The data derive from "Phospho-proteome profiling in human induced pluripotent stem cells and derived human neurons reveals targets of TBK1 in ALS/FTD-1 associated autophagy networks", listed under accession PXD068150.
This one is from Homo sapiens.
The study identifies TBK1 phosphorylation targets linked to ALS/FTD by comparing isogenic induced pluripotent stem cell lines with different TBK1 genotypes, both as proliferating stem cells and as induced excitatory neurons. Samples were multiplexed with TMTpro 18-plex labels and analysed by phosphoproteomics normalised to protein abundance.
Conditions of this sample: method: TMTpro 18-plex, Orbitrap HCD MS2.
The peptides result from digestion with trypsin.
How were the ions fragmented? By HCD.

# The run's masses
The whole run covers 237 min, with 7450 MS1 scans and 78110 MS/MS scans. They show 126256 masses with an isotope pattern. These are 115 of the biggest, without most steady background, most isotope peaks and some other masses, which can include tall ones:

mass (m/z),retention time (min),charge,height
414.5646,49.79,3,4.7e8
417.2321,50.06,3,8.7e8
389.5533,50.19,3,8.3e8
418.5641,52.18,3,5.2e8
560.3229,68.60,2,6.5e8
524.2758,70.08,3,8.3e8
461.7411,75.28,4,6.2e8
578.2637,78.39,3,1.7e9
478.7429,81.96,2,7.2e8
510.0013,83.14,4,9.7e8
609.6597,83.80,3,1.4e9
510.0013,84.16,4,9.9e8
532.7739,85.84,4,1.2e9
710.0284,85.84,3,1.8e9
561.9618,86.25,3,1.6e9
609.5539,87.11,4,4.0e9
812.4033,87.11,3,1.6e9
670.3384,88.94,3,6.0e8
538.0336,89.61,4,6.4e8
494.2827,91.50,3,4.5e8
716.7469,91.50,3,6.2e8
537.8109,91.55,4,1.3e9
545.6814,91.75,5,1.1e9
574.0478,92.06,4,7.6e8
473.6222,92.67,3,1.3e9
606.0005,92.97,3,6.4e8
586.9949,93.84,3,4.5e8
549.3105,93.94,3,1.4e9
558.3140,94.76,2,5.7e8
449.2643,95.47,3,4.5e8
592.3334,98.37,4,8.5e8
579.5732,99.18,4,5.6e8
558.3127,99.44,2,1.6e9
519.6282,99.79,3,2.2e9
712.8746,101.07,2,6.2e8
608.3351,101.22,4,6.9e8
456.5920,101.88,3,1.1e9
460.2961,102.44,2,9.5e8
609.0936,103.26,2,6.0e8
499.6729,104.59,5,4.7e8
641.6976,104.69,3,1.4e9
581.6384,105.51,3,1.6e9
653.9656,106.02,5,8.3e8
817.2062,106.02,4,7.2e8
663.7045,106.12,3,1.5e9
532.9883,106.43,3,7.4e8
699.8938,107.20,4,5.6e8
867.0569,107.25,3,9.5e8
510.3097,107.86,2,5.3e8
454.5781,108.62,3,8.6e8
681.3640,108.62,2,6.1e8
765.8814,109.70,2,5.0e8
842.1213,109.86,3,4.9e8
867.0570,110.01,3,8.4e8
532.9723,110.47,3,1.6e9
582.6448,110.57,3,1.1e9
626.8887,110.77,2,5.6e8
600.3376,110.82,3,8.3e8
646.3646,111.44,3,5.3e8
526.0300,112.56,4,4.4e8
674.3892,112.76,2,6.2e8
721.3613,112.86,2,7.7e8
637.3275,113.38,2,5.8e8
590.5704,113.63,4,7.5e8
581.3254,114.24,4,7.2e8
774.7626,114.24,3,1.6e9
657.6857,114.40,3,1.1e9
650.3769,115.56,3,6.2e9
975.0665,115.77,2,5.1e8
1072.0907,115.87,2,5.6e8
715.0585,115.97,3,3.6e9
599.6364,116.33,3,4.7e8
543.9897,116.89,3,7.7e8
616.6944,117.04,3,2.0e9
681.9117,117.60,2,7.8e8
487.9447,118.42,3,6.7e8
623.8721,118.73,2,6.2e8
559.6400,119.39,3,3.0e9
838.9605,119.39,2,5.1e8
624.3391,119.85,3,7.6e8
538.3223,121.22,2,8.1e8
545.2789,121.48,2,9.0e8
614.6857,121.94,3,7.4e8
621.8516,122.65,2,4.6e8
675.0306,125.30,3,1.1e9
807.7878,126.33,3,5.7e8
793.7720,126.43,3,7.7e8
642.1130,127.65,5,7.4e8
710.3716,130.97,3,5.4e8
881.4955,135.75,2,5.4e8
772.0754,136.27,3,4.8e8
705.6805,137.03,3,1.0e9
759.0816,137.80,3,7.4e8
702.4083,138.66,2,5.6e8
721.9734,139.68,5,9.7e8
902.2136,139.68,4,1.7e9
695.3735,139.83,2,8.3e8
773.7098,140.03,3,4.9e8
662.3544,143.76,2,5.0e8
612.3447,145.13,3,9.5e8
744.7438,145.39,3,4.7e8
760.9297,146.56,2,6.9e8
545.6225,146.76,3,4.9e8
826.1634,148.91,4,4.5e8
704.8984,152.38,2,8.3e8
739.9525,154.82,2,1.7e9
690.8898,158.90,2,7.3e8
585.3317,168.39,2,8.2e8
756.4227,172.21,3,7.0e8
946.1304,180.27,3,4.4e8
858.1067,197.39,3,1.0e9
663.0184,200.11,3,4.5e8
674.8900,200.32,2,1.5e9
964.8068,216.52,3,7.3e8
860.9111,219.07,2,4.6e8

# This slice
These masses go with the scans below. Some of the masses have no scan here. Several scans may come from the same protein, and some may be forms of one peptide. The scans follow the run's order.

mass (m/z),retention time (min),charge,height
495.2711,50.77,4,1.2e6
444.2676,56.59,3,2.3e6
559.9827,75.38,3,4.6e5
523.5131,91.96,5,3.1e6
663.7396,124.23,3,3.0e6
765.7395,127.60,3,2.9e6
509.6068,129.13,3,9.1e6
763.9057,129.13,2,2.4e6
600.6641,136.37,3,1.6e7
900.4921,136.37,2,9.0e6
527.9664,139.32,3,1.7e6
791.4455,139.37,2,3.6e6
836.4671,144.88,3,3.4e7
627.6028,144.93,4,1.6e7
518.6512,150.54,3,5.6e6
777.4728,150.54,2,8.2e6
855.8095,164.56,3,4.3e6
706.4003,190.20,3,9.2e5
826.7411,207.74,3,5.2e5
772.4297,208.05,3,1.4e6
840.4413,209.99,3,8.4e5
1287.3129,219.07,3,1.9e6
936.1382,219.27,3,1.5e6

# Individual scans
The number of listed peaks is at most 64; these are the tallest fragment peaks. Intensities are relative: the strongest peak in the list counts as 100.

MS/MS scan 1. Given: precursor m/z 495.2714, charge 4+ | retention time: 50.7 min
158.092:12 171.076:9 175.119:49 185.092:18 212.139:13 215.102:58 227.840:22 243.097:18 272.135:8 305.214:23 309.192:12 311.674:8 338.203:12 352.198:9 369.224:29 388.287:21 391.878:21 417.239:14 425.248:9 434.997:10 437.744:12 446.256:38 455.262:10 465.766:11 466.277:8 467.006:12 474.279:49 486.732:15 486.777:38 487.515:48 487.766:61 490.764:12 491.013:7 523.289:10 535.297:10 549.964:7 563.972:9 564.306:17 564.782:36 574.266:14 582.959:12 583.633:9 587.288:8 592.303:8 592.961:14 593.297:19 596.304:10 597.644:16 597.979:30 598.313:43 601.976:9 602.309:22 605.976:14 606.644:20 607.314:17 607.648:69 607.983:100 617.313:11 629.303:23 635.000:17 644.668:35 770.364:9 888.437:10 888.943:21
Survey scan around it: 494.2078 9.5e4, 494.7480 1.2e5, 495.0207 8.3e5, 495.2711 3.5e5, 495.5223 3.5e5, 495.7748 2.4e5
Matched peaks: -
Rank 1: unknown

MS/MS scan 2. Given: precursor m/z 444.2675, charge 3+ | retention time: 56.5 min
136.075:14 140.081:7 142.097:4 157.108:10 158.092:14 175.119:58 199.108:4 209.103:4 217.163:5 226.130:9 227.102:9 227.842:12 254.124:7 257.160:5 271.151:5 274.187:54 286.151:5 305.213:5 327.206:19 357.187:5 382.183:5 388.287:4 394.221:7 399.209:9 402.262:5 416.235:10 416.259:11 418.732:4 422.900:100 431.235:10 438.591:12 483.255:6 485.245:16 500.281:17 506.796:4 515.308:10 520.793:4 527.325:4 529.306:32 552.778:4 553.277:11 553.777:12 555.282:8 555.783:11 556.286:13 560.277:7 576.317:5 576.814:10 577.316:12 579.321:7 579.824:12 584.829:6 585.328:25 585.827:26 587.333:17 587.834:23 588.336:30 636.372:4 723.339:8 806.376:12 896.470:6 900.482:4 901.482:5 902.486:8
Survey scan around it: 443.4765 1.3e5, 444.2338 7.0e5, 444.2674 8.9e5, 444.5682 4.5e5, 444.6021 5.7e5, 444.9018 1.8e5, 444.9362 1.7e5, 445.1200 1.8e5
Matched peaks:
175.119: y1
274.187: y2
529.306: b6^2+
500.281: y4
158.092: y1-NH3
438.591: p-NH3^3+
416.259: b4^2+
157.108: y1-H2O
399.209: b3
254.124: b2-NH3
483.255: y4-NH3
305.213: tag ion
271.151: b2
257.160: y2-NH3
382.183: b3-NH3
520.793: b6-NH3^2+
Rank 1: RNQK(+304.21)PEVR - 99%

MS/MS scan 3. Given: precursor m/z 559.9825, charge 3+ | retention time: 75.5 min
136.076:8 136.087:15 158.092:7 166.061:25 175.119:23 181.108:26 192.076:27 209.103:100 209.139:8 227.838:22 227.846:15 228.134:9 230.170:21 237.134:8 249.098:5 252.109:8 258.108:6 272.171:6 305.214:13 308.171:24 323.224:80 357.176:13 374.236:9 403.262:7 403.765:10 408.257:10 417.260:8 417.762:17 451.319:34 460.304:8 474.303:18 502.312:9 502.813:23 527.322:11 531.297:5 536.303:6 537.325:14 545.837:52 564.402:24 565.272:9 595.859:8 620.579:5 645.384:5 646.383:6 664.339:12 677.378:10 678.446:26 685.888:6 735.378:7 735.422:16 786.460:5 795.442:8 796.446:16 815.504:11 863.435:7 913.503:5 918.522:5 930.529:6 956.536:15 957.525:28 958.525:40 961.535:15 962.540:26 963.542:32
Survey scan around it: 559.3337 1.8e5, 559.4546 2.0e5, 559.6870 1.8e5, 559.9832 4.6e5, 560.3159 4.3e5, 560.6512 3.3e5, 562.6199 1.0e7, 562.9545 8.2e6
Matched peaks:
209.103: b2
451.319: y1
181.108: a2
678.446: y3
564.402: y2
308.171: b3
735.422: y10^2+
305.214: tag ion
357.176: int VQE
664.339: b6
815.504: y4
408.257: y4^2+
677.378: y9-NH3^2+
565.272: b5
795.442: y11-NH3^2+
863.435: b8
735.378: b7
536.303: y11^3+
685.888: y9^2+
Rank 1: AHVQEVAQHNLK(+304.21) - 99%

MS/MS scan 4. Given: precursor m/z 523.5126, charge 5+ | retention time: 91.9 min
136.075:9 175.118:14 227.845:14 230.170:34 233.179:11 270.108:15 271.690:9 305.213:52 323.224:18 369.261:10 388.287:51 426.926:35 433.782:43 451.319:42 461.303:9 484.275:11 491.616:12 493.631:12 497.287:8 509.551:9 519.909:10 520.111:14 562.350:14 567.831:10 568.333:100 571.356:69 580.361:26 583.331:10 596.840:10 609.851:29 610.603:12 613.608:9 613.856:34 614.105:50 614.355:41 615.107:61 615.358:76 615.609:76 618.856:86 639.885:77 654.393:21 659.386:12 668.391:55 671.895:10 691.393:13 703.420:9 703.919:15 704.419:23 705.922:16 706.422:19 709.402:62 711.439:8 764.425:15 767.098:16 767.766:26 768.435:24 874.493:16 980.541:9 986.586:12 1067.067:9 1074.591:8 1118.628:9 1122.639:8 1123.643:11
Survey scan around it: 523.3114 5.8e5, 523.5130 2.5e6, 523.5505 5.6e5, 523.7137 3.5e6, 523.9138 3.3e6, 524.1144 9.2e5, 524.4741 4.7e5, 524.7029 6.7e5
Matched peaks:
568.333: b5^2+
618.856: b6^2+
639.885: y5^2+
571.356: y4^2+
709.402: y3
668.391: b7^2+
305.213: tag ion
433.782: b2^2+
451.319: y1
426.926: y5^3+
609.851: b6-H2O^2+
580.361: y2
874.493: y10^2+
270.108: int PGD
562.350: y2-H2O
520.111: p-NH3^5+
691.393: y3-H2O
491.616: b8^3+
493.631: y7^3+
659.386: b7-H2O^2+
583.331: y10^3+
369.261: b1^2+
519.909: p-H2O^5+
1118.628: b5-NH3
Rank 1: (+304.21)-K(+304.21)EPGDTVHK(+304.21)EEK(+304.21) - 99%

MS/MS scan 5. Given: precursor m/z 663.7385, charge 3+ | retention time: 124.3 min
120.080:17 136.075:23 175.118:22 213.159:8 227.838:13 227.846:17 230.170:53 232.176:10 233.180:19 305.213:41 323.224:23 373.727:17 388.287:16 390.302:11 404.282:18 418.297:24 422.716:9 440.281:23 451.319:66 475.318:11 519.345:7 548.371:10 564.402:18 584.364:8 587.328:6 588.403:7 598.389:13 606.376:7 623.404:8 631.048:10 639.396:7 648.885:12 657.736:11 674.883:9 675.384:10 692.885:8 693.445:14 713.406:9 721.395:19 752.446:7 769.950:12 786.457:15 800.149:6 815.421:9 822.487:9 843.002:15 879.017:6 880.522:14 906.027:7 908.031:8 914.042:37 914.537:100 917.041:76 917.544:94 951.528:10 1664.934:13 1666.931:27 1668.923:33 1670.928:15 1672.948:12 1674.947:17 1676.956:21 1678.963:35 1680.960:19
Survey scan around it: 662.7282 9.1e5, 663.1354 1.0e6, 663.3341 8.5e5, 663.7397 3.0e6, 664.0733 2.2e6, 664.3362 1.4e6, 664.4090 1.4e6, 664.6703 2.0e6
Matched peaks:
451.319: y1
305.213: tag ion
418.297: b1
564.402: y2
786.457: y8^2+
693.445: y3
648.885: b6^2+
769.950: b8^2+
390.302: a1
657.736: p-H2O^3+
951.528: y5
713.406: b7^2+
822.487: y4
584.364: b5^2+
519.345: b2
606.376: b3
Rank 1: (+304.21)-LTSK(+304.21)EEELK(+304.21) - 99%

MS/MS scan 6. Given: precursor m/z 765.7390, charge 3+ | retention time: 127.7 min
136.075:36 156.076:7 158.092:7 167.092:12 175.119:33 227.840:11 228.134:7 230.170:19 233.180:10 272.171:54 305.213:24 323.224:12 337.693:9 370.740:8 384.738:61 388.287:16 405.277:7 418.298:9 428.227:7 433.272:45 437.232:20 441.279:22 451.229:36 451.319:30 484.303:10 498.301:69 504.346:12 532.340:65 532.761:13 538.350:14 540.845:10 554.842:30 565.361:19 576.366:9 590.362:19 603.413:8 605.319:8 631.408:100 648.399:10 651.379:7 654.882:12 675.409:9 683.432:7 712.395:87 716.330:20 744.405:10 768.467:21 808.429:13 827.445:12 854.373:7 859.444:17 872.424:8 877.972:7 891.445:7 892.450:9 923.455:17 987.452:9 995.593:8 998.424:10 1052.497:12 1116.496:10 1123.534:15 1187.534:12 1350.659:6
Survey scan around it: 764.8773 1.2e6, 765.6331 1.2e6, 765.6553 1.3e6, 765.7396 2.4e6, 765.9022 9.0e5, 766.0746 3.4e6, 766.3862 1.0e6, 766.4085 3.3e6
Matched peaks:
631.408: b3
712.395: y3
498.301: b6^2+
532.340: b2
384.738: b4^2+
433.272: b1
451.319: y1
554.842: b7^2+
305.213: tag ion
441.279: b5^2+
768.467: b4
565.361: y2
590.362: b8^2+
923.455: y13-NH3^2+
1123.534: y7-CH4SO
808.429: y4-CH4SO
504.346: a2
1187.534: y7
654.882: b9^2+
1052.497: y6-CH4SO
1116.496: y6
744.405: p-CH4SO^3+
648.399: y3-CH4SO
987.452: y5
603.413: a3
995.593: b6
872.424: y4
228.134: int LN
405.277: a1
1350.659: y9-CH4SO
Rank 1: (+304.21)-QVVHLNLAEDC(+57.02)M(+15.99)NK(+304.21) - 99%

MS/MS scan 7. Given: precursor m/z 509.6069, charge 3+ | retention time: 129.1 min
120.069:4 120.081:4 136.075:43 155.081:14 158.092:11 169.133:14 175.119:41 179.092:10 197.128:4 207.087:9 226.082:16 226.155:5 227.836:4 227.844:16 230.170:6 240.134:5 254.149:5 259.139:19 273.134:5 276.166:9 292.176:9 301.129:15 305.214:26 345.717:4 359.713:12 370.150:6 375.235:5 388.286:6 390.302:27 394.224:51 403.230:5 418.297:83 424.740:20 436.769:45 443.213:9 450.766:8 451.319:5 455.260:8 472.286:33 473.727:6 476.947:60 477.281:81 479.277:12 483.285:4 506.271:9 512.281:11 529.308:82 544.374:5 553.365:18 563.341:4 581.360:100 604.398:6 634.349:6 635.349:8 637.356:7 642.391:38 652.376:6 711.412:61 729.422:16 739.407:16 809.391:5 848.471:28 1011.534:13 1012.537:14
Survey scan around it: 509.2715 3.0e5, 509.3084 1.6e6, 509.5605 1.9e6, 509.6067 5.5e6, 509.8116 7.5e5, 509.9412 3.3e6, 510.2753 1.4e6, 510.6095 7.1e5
Matched peaks:
581.360: b2
418.297: b1
529.308: y5
477.281: p-H3PO4^3+ 13C
711.412: y7-H3PO4
476.947: p-H3PO4^3+
394.224: b4-H3PO4^2+
136.075: imm Y
175.119: y1
642.391: y6
472.286: y4
848.471: y8-H3PO4
390.302: a1
305.214: tag ion
424.740: y8-H3PO4^2+
259.139: y2-NH3
553.365: a2
301.129: int YH
155.081: int GP
1012.537: y9-H3PO4 13C
169.133: int PV-CO
1011.534: y9-H3PO4
479.277: b6-H3PO4^2+
359.713: b3^2+
158.092: y1-NH3
512.281: y5-NH3
506.271: y9-H3PO4^2+
276.166: y2
443.213: b4^2+
450.766: b5-H3PO4^2+
455.260: y4-NH3
473.727: y8^2+
254.149: int GPV
375.235: y3
809.391: y7
273.134: int YH-CO
197.128: int PV
Rank 1: (+304.21)-LYHS(+79.97)LGPVTR - 99%

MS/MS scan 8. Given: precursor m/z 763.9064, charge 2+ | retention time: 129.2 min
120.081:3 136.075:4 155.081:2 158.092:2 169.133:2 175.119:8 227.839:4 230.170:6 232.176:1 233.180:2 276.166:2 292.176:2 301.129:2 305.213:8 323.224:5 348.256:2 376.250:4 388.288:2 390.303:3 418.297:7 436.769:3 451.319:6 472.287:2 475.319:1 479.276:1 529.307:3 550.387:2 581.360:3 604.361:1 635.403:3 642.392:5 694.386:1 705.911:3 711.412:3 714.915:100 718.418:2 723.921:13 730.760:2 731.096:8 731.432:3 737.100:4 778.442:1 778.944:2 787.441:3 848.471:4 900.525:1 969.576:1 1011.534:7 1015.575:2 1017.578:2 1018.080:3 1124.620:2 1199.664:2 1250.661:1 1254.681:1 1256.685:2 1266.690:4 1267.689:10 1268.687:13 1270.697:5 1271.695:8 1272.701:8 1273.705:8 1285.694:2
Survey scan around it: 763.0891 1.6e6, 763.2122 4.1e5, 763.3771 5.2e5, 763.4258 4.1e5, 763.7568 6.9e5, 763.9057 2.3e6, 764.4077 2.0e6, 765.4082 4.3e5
The same neutral mass as scan 7, at another charge and at about the same time. Shared peaks include scan 7's b1, b2, y1, y2, y4, y5 and y6.
Matched peaks:
714.915: p-H3PO4^2+
175.119: y1
305.213: tag ion
1011.534: y9-H3PO4
418.297: b1
642.392: y6
848.471: y8-H3PO4
136.075: imm Y
529.307: y5
390.303: a1
711.412: y7-H3PO4
787.441: b4-H3PO4
581.360: b2
718.418: b3
301.129: int YH
472.287: y4
276.166: y2
155.081: int GP
158.092: y1-NH3
900.525: b5-H3PO4
479.276: b6-H3PO4^2+
Rank 1: (+304.21)-LYHS(+79.97)LGPVTR - 99%

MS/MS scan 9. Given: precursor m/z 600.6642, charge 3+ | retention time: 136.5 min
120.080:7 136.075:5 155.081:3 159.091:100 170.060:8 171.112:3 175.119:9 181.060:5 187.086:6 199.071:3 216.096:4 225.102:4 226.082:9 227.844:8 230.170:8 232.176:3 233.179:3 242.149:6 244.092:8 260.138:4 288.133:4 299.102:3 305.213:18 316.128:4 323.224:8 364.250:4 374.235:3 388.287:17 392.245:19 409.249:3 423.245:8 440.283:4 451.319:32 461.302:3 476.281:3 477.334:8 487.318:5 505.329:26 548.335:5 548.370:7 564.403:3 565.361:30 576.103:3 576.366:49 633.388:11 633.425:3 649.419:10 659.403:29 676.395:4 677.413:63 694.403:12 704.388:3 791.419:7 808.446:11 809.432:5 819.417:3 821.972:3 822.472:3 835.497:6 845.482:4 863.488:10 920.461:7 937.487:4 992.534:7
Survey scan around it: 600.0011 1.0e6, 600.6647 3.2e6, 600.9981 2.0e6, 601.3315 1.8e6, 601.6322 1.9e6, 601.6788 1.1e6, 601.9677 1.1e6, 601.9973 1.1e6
Matched peaks:
159.091: imm W
677.413: b4
576.366: b3
451.319: y1
565.361: y2
659.403: b4-H2O
505.329: b2
392.245: b1
305.213: tag ion
694.403: y3
808.446: y4
863.488: b5
649.419: a4
226.082: int EN-H2O
477.334: a2
244.092: int EN
992.534: b6
791.419: y4-NH3
548.370: a3
920.461: y5-NH3
835.497: a5
487.318: b2-H2O
548.335: y2-NH3
676.395: y3-H2O
288.133: int TW
845.482: b5-H2O
937.487: y5
260.138: int TW-CO
316.128: int WE
364.250: a1
216.096: int EN-CO
Rank 1: (+304.21)-SLATWENENK(+304.21) - 99%

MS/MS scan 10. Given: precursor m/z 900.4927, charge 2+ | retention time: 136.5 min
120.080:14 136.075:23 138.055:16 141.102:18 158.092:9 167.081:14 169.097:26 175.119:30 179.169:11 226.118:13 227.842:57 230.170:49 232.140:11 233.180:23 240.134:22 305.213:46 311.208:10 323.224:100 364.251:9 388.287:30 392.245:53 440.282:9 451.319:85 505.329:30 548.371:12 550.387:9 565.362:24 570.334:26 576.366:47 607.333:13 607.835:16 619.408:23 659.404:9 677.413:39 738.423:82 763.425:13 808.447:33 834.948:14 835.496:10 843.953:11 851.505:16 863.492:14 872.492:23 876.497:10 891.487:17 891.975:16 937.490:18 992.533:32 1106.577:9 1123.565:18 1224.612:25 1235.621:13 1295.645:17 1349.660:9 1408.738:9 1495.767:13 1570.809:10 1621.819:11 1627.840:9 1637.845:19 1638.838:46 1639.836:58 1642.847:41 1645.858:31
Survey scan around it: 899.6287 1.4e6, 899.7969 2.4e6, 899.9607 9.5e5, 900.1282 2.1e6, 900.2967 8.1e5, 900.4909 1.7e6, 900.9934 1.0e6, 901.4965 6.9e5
Same neutral mass as scan 9, at another charge and at about the same time. Recurring here: scan 9's b3, b4, b5, b6, y1, y2, y4 and y5.
Matched peaks:
451.319: y1
392.245: b1
576.366: b3
305.213: tag ion
677.413: b4
808.447: y4
992.533: b6
505.329: b2
1224.612: y7
565.362: y2
937.490: y5
1123.565: y6
1295.645: y8
891.487: p-H2O^2+
891.975: p-NH3^2+
863.492: b5
1235.621: b8
548.371: a3
835.496: a5
364.251: a1
1106.577: b7
1408.738: y9
1349.660: b9
659.404: b4-H2O
Rank 1: (+304.21)-SLATWENENK(+304.21) - 99%

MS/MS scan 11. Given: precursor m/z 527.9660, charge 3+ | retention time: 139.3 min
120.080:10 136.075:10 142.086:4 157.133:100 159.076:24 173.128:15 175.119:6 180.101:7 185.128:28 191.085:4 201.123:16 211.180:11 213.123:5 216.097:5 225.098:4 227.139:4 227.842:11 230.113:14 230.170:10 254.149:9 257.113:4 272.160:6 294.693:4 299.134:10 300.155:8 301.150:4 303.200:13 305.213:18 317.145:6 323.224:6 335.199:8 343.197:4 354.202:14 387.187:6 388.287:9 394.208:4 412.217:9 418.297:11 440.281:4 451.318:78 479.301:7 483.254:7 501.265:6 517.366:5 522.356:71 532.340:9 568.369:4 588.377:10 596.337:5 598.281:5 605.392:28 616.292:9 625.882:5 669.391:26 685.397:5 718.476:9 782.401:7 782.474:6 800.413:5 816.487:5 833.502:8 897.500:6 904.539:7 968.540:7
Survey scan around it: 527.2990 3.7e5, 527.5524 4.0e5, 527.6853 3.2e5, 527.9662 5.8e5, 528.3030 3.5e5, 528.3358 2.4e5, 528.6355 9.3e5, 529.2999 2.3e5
Matched peaks:
157.133: a2
451.318: y1
522.356: y2
185.128: b2
605.392: y3-CH4SO
669.391: y3
159.076: int TG
305.213: tag ion
201.123: int SL
173.128: int SL-CO
230.113: int TGA
303.200: y3-CH4SO^2+
718.476: y4-CH4SO
254.149: int ITG-H2O
833.502: y5-CH4SO
335.199: y3^2+
300.155: int LAD
968.540: y6
782.401: b9-H2O
904.539: y6-CH4SO
483.254: b6-H2O
897.500: y5
501.265: b6
387.187: int SLAD
782.474: y4
272.160: int ITG
317.145: int TGAS
800.413: b9
216.097: int GAS
596.337: b7-H2O
343.197: b4
Rank 1: AITGASLADIM(+15.99)AK(+304.21) - 99%

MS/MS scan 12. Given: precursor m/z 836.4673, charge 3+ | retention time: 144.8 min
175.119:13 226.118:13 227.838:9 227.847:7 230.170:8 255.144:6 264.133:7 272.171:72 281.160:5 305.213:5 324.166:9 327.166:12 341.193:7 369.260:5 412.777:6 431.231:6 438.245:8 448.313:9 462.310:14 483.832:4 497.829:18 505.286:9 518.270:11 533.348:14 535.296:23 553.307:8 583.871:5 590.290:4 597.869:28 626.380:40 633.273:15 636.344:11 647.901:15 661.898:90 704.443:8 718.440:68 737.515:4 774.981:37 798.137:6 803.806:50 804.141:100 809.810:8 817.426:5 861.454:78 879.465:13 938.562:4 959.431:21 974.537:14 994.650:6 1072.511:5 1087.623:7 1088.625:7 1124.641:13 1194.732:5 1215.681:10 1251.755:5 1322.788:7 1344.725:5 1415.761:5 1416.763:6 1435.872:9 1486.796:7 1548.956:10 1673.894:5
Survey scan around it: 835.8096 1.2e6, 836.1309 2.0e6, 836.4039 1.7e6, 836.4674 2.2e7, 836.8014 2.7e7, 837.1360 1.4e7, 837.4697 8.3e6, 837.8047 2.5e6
Matched peaks:
804.141: p-H3PO4^3+ 13C
661.898: b8^2+
861.454: y8-H3PO4
272.171: y2
718.440: b9^2+
803.806: p-H3PO4^3+
626.380: b7^2+
774.981: b10^2+
597.869: b6^2+
535.296: y5-H3PO4
959.431: y8
497.829: b4^2+
633.273: y5
462.310: b3^2+
533.348: b5^2+
974.537: y9-H3PO4
175.119: y1
226.118: int PQ
327.166: int PQT
636.344: y6-H3PO4
1215.681: y12-H3PO4
1548.956: b10
1435.872: b9
438.245: y4-H3PO4
1486.796: y15-H3PO4
341.193: y3-H3PO4
1322.788: b8
1088.625: y10-H3PO4 13C
1087.623: y10-H3PO4
412.777: b2^2+
1416.763: y14-H3PO4 13C
255.144: y2-NH3
994.650: b4
431.231: y8-H3PO4^2+
1415.761: y14-H3PO4
1072.511: y9
369.260: b1^2+
305.213: tag ion
1194.732: b6
1251.755: b7
1344.725: y13-H3PO4
737.515: b1
Rank 1: (+304.21)-K(+304.21)SVAAEGALLPQTPPS(+79.97)PR - 99%

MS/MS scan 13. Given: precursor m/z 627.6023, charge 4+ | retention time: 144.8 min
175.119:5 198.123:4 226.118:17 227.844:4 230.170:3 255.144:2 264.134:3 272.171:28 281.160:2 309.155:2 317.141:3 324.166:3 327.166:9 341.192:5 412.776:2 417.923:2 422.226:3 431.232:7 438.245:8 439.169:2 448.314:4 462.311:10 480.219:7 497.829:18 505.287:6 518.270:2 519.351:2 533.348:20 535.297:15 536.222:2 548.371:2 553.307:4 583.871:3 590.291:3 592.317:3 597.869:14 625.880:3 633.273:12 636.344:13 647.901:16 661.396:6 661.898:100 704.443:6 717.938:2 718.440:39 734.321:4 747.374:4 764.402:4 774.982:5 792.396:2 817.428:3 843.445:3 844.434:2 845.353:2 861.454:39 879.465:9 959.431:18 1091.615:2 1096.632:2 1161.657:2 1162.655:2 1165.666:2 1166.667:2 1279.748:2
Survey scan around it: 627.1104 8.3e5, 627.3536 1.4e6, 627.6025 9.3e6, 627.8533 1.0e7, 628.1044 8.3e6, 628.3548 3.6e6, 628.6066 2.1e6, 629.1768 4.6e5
Same neutral mass as scan 12, at another charge and at about the same time. The peaks in common include scan 12's b6^2+, b8^2+, b9^2+, b10^2+, y1, y2, y5 and y8.
Matched peaks:
661.898: b8^2+
718.440: b9^2+
861.454: y8-H3PO4
272.171: y2
533.348: b5^2+
959.431: y8
497.829: b4^2+
226.118: int PQ
535.297: y5-H3PO4
597.869: b6^2+
636.344: y6-H3PO4
633.273: y5
462.311: b3^2+
327.166: int PQT
438.245: y4-H3PO4
431.232: y8-H3PO4^2+
480.219: y8^2+
175.119: y1
341.192: y3-H3PO4
774.982: b10^2+
734.321: y6
764.402: y7-H3PO4
198.123: int PQ-CO
317.141: y5^2+
536.222: y4
309.155: int PQT-H2O
439.169: y3
255.144: y2-NH3
845.353: y7-NH3
412.776: b2^2+
Rank 1: (+304.21)-K(+304.21)SVAAEGALLPQTPPS(+79.97)PR - 99%

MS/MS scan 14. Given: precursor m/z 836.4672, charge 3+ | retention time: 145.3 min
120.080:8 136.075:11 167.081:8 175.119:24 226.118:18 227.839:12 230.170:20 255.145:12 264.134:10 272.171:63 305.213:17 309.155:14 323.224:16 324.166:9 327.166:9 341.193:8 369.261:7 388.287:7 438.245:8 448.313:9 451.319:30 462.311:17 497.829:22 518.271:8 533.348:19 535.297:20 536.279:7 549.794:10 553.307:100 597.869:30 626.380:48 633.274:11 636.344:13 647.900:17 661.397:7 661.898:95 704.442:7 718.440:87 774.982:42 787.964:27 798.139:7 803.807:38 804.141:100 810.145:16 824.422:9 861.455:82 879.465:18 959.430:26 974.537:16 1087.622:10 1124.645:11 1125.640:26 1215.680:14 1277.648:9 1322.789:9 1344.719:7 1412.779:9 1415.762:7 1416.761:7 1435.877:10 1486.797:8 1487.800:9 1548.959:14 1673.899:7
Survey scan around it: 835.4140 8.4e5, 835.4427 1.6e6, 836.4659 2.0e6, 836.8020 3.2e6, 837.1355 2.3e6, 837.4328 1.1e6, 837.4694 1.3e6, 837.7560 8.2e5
Same precursor as scan 12. Shared peaks include that scan's b9, b9^2+, b10, b10^2+, y1, y2, y5 and y8.
Matched peaks:
804.141: p-H3PO4^3+ 13C
661.898: b8^2+
718.440: b9^2+
861.455: y8-H3PO4
272.171: y2
626.380: b7^2+
774.982: b10^2+
803.807: p-H3PO4^3+
597.869: b6^2+
959.430: y8
175.119: y1
497.829: b4^2+
535.297: y5-H3PO4
533.348: b5^2+
226.118: int PQ
305.213: tag ion
462.311: b3^2+
974.537: y9-H3PO4
309.155: int PQT-H2O
1215.680: y12-H3PO4
1548.959: b10
636.344: y6-H3PO4
255.145: y2-NH3
633.274: y5
1435.877: b9
1087.622: y10-H3PO4
327.166: int PQT
1487.800: y15-H3PO4 13C
1322.789: b8
1486.797: y15-H3PO4
341.193: y3-H3PO4
438.245: y4-H3PO4
1416.761: y14-H3PO4 13C
1415.762: y14-H3PO4
1344.719: y13-H3PO4
369.261: b1^2+
Rank 1: (+304.21)-K(+304.21)SVAAEGALLPQTPPS(+79.97)PR - 95%

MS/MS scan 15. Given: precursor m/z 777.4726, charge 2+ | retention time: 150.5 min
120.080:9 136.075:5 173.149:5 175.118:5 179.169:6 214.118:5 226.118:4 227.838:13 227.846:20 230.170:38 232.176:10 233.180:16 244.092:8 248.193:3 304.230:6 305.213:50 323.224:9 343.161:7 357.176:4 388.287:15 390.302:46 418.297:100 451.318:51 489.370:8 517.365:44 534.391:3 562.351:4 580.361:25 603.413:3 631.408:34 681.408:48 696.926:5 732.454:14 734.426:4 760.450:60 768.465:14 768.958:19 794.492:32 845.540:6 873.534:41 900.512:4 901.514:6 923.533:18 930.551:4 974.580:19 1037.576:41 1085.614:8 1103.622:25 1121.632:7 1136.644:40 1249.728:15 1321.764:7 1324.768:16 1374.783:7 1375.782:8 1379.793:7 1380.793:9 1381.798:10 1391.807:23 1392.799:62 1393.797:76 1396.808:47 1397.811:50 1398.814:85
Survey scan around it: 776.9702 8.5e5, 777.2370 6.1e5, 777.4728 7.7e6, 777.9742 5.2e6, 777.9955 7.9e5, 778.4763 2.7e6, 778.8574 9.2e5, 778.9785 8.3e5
Matched peaks:
418.297: b1
760.450: b4
451.318: y1
305.213: tag ion
681.408: y3
390.302: a1
517.365: b2
873.534: b5
1037.576: y6
1136.644: y7
631.408: b3
794.492: y4
1103.622: b7
580.361: y2
974.580: b6
768.958: p-NH3^2+
923.533: y5
768.465: p-H2O^2+
732.454: a4
489.370: a2
244.092: int NE
1085.614: b7-H2O
343.161: int VNE
845.540: a5
214.118: int VN
562.351: y2-H2O
357.176: int NEL
603.413: a3
Rank 1: (+304.21)-LVNELTEK(+304.21) - 99%

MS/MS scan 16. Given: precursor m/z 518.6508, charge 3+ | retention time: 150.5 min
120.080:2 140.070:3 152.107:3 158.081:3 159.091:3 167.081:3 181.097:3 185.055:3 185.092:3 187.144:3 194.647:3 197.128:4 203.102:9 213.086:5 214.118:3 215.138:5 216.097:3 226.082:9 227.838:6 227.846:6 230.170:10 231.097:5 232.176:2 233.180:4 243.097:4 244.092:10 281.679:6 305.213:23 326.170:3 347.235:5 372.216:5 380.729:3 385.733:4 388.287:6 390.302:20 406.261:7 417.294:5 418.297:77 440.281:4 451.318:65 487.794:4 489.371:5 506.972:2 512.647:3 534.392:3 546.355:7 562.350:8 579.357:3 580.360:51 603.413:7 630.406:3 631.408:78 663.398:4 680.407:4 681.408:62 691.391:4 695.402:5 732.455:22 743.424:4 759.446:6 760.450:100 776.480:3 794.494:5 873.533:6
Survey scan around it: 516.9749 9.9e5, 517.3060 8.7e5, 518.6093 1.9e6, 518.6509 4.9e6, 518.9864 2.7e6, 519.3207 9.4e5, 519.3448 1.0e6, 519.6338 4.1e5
Same neutral mass as scan 15, in a different charge state and at about the same time. The peaks in common include scan 15's b1, b3, b4, b5, y1, y2, y3 and y4.
Matched peaks:
760.450: b4
631.408: b3
418.297: b1
451.318: y1
681.408: y3
580.360: y2
305.213: tag ion
732.455: a4
390.302: a1
244.092: int NE
203.102: int TE-CO
226.082: int NE-H2O
562.350: y2-H2O
603.413: a3
873.533: b5
281.679: y2-H2O^2+
489.371: a2
231.097: int TE
215.138: int LT
213.086: int TE-H2O
794.494: y4
197.128: int LT-H2O
663.398: y3-H2O
743.424: b4-NH3
214.118: int VN
187.144: int LT-CO
776.480: y4-H2O
216.097: int NE-CO
512.647: p-H2O^3+
Rank 1: (+304.21)-LVNELTEK(+304.21) - 99%

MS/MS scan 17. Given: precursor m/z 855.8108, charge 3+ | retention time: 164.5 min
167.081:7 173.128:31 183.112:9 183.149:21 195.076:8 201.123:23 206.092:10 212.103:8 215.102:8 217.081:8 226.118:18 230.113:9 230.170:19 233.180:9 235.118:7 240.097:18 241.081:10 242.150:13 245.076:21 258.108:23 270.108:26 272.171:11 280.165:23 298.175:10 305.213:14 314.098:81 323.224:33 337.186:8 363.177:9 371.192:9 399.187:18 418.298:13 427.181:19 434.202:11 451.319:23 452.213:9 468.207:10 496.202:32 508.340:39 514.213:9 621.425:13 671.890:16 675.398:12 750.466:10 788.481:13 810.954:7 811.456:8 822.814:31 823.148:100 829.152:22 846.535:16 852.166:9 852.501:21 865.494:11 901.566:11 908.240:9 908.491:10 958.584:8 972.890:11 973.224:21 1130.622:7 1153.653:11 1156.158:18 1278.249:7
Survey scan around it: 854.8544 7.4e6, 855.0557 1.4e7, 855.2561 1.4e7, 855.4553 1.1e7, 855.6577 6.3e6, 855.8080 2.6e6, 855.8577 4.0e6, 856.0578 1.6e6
Matched peaks:
823.148: p-H3PO4^3+ 13C
822.814: p-H3PO4^3+
451.319: y1
671.890: y9^2+
846.535: y5
305.213: tag ion
418.298: b1
788.481: b4
621.425: y3
675.398: b3
901.566: b5
811.456: b12-H3PO4^2+ 13C
958.584: b6
810.954: b12-H3PO4^2+
Rank 1: (+304.21)-LQELLGPS(+79.97)PQRDPQAVK(+304.21) picked at isotope +1 - 90%

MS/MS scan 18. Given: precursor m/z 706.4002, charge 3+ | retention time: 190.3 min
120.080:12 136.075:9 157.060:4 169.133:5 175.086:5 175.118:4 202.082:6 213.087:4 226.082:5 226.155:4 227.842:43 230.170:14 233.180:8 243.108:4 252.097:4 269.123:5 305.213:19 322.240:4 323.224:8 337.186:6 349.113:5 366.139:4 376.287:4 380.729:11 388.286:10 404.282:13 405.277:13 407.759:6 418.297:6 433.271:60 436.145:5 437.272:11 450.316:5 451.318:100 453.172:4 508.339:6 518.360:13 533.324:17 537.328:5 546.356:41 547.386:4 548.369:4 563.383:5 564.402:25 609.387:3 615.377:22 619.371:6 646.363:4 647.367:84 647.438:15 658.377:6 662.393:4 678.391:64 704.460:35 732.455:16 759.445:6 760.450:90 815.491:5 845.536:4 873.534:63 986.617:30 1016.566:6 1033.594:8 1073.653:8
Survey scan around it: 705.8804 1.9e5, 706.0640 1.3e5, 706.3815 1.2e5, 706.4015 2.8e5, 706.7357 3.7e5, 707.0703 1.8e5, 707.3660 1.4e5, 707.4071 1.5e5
Matched peaks:
451.318: y1
760.450: b4
647.367: b3
873.534: b5
704.460: y4-H3PO4
986.617: b6
564.402: y2
305.213: tag ion
533.324: b2
732.455: a4
647.438: y3-H3PO4
404.282: b1
1073.653: b7
1033.594: y7-H3PO4
619.371: a3
202.082: int SN
376.287: a1
243.108: int NQ
845.536: a5
Rank 1: (+304.21)-VENLLLSNQGT(+79.97)IK(+304.21) - 99%

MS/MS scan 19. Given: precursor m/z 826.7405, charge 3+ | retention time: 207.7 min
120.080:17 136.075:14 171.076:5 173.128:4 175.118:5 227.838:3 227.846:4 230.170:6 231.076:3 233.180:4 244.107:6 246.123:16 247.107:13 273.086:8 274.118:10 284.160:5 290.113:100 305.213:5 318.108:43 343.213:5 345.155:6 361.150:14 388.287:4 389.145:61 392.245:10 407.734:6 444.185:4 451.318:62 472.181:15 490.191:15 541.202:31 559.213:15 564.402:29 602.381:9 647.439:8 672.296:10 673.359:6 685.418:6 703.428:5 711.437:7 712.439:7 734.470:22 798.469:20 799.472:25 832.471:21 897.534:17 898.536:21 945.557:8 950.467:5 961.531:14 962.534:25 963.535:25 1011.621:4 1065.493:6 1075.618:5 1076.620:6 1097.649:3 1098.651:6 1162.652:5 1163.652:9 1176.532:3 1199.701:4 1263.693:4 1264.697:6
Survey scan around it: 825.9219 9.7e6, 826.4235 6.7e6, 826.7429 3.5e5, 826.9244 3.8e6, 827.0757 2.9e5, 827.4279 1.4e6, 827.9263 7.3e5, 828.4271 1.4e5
Matched peaks:
832.471: b5
136.075: imm Y
392.245: b1
602.381: b3
945.557: b6
673.359: y7-H3PO4
1065.493: y11-H3PO4
685.418: b4-H2O
305.213: tag ion
703.428: b4
175.118: y1
950.467: y10-H3PO4
Rank 1: (+304.21)-SPITELLEQN(+0.98)GGYGS(+79.97)ATLSR - 80%

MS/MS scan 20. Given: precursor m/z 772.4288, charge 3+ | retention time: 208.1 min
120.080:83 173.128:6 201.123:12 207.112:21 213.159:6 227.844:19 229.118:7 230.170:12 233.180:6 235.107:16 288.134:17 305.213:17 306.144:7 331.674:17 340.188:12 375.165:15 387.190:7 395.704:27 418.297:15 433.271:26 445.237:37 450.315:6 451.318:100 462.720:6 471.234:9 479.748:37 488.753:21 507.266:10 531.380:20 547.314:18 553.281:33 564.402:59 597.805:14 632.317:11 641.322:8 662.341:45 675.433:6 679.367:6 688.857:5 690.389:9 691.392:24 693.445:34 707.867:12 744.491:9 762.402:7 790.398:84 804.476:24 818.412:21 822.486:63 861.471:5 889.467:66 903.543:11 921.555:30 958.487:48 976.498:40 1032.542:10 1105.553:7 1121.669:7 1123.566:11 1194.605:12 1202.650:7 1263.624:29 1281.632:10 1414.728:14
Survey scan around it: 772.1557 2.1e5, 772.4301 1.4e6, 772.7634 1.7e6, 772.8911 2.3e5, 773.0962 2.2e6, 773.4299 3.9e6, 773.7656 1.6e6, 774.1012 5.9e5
Matched peaks:
451.318: y1
790.398: b4
120.080: imm F
889.467: b5
822.486: y4
564.402: y2
958.487: b6-H2O
662.341: b3
976.498: b6
693.445: y3
921.555: y5
1263.624: b9-H2O
433.271: b1
804.476: y4-H2O
207.112: int SF-CO
547.314: b2
305.213: tag ion
288.134: int SFA-H2O
235.107: int SF
1194.605: b8
201.123: int SL
903.543: y5-H2O
1123.566: b7
1281.632: b9
762.402: a4
229.118: int VE
306.144: int SFA
1121.669: y7
1105.553: b7-H2O
675.433: y3-H2O
213.159: int LV
173.128: int SL-CO
861.471: a5
Rank 1: (+304.21)-QNDQVSFASLVEELK(+304.21) - 99%

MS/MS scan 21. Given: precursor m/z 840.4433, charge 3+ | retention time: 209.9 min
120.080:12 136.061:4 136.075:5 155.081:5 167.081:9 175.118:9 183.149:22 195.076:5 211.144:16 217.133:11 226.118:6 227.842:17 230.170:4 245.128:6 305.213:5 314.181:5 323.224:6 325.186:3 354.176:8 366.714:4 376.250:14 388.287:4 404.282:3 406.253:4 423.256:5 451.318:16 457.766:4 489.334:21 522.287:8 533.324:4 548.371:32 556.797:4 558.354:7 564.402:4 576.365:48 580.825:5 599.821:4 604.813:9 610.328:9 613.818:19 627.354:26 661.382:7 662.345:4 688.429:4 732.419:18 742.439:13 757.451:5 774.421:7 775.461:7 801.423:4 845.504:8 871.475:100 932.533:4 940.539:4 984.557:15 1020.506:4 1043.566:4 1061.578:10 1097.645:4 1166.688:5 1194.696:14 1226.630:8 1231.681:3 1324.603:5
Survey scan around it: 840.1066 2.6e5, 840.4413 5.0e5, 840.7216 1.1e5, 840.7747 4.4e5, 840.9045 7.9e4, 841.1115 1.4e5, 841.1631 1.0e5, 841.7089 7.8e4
Matched peaks:
548.371: y2
732.419: b4
451.318: y1
1061.578: b7
845.504: b5
661.382: b3
775.461: y5-H3PO4
305.213: tag ion
932.533: b6
688.429: y4-H3PO4
1043.566: b7-H2O
533.324: b2
404.282: b1
1231.681: b9
Rank 1: (+304.21)-VEQALSEVASSLQSS(+79.97)APK(+304.21) - 65%; (+304.21)-VEQALSEVASSLQS(+79.97)SAPK(+304.21) - 30%
Localization is not certain.

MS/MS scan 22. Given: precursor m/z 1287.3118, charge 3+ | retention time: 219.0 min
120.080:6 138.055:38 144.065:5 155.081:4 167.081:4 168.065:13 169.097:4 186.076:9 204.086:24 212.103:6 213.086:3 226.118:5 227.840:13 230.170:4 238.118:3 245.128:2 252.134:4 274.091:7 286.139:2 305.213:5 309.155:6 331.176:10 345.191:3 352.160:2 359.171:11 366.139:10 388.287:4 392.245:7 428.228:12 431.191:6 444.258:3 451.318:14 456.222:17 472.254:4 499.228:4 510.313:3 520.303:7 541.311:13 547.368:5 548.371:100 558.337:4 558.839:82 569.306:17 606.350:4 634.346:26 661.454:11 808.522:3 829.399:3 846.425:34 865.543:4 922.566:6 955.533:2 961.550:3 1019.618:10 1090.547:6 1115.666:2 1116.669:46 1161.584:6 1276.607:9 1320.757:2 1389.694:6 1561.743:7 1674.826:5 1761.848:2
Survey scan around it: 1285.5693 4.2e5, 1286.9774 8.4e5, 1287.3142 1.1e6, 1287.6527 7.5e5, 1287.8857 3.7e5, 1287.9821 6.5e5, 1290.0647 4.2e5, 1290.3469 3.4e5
Matched peaks:
548.371: y2
558.839: y8^2+
1116.669: y8
846.425: b5
634.346: b3
569.306: int PPGGFI
456.222: int PPGGF
451.318: y1
359.171: int PGGF
661.454: y3
1019.618: y7
1276.607: b9
520.303: b2
392.245: b1
1561.743: b12
212.103: int NP
120.080: imm F
1090.547: b7
1161.584: b8
309.155: int PPGG
1389.694: b10
431.191: int DPFA
922.566: y6
226.118: int PAG
305.213: tag ion
1674.826: b13
155.081: int PG
606.350: a3
472.254: int PGGFI
865.543: y5
252.134: int PPG
169.097: int PA
808.522: y4
510.313: y7^2+
829.399: b5-NH3
213.086: int PD
1761.848: b14
286.139: int DLG
245.128: int PF
1320.757: y10
Rank 1: (+304.21)-SQNPDPFADLGDLSSGLQGS(+79.97)PAGFPPGGFIPK(+304.21) picked at isotope +1 - 80%; (+304.21)-SQNPDPFADLGDLSS(+79.97)GLQGSPAGFPPGGFIPK(+304.21) picked at isotope +1 - 15%
Localization is not certain.

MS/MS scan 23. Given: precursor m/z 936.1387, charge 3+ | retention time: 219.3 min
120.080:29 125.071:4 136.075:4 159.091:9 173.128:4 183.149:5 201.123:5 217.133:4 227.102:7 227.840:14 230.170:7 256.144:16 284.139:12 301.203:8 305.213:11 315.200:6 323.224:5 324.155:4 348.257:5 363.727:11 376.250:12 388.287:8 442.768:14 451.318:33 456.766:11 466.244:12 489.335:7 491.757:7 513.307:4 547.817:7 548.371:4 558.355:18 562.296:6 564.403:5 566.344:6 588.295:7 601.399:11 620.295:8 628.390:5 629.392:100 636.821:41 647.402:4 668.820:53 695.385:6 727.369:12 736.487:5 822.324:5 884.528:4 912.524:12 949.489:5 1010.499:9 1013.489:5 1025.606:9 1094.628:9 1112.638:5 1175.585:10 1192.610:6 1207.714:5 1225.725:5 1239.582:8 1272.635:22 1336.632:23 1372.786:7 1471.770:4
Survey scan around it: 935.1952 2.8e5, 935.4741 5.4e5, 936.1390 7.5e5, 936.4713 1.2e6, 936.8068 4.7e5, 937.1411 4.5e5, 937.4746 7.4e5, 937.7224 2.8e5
Matched peaks:
629.392: b4-H3PO4
668.820: y9^2+
636.821: y9-CH4SO^2+
451.318: y1
120.080: imm F
1336.632: y9
1272.635: y9-CH4SO
558.355: b3-H3PO4
256.144: int PW-CO
284.139: int PW
727.369: b4
912.524: b6-H3PO4
376.250: b1
305.213: tag ion
1175.585: y8-CH4SO
1025.606: b7-H3PO4
159.091: imm W
1010.499: b6
1239.582: y8
620.295: y8^2+
1372.786: b10-H3PO4
588.295: y8-CH4SO^2+
227.102: int PE
489.335: b2
566.344: y2
695.385: y3
1192.610: b8-H2O
201.123: int LS
1013.489: y6
949.489: y6-CH4SO
1225.725: b9-H3PO4
1112.638: b8-H3PO4
348.257: a1
324.155: int PPE
173.128: int LS-CO
Rank 1: (+304.21)-ALS(+79.97)APWLSLFPPEGNM(+15.99)EDK(+304.21) - 99%

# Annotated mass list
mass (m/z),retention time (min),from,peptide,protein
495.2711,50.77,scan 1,unknown,-
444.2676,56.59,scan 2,RNQK(+304.21)PEVR,RPL24
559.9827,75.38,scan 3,AHVQEVAQHNLK(+304.21),KTN1
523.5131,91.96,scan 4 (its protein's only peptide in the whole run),(+304.21)-K(+304.21)EPGDTVHK(+304.21)EEK(+304.21),PAK1IP1 (rests on one peptide)
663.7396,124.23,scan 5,(+304.21)-LTSK(+304.21)EEELK(+304.21),KTN1
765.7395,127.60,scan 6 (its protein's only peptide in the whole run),(+304.21)-QVVHLNLAEDC(+57.02)M(+15.99)NK(+304.21),STXBP3 (rests on one peptide)
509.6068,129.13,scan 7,(+304.21)-LYHS(+79.97)LGPVTR,RALGPS2
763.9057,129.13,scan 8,(+304.21)-LYHS(+79.97)LGPVTR,RALGPS2
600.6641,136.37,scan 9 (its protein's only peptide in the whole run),(+304.21)-SLATWENENK(+304.21),CRABP1 (rests on one peptide)
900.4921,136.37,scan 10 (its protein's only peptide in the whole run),(+304.21)-SLATWENENK(+304.21),CRABP1 (rests on one peptide)
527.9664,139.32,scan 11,AITGASLADIM(+15.99)AK(+304.21),RPL24
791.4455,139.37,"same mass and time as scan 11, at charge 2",AITGASLADIM(+15.99)AK(+304.21),RPL24
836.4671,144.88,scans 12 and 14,(+304.21)-K(+304.21)SVAAEGALLPQTPPS(+79.97)PR,RALGPS2
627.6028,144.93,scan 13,(+304.21)-K(+304.21)SVAAEGALLPQTPPS(+79.97)PR,RALGPS2
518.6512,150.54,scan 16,(+304.21)-LVNELTEK(+304.21),KTN1
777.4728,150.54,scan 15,(+304.21)-LVNELTEK(+304.21),KTN1
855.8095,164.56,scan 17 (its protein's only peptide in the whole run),(+304.21)-LQELLGPS(+79.97)PQRDPQAVK(+304.21) picked at isotope +1,ZNF263 (rests on one peptide)
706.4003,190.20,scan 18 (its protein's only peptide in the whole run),(+304.21)-VENLLLSNQGT(+79.97)IK(+304.21),GAK (rests on one peptide)
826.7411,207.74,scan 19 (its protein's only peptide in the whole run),(+304.21)-SPITELLEQN(+0.98)GGYGS(+79.97)ATLSR (uncertain),"GAK, if the peptide is right (rests on one peptide)"
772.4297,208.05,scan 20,(+304.21)-QNDQVSFASLVEELK(+304.21),KTN1
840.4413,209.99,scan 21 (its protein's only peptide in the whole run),(+304.21)-VEQALSEVASSLQSS(+79.97)APK(+304.21) (site uncertain),TTC7B (rests on one peptide)
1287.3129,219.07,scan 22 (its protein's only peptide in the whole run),(+304.21)-SQNPDPFADLGDLSSGLQGS(+79.97)PAGFPPGGFIPK(+304.21) picked at isotope +1 (site uncertain),GAK (rests on one peptide)
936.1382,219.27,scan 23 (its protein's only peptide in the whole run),(+304.21)-ALS(+79.97)APWLSLFPPEGNM(+15.99)EDK(+304.21),ZNF263 (rests on one peptide)

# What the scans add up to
- Scans 2 and 11: 2 peptides of Large ribosomal subunit protein eL24 (RPL24, P83731). These scans cover residues 81-101 of its 157 residues.
- Scans 3, 5, 15, 16 and 20: 4 peptides of Kinectin (KTN1, Q86UP2). These scans cover residues 458-465, 630-638, 786-800 and 909-920 of its 1357 residues.
- Scans 7, 8, 12, 13 and 14: 2 peptides of Ras-specific guanine nucleotide-releasing factor RalGPS2 (RALGPS2, Q86X27). These scans cover residues 314-331 and 419-428 of its 583 residues.
- Scans 17 and 23: 2 peptides of Zinc finger protein 263 (ZNF263, O14978). These scans cover residues 171-187 and 190-208 of its 683 residues.
- Scans 18 and 22: 2 peptides of Cyclin-G-associated kinase (GAK, O14976). These scans cover residues 176-188 and 1077-1108 of its 1311 residues. Scan 19 may belong here too.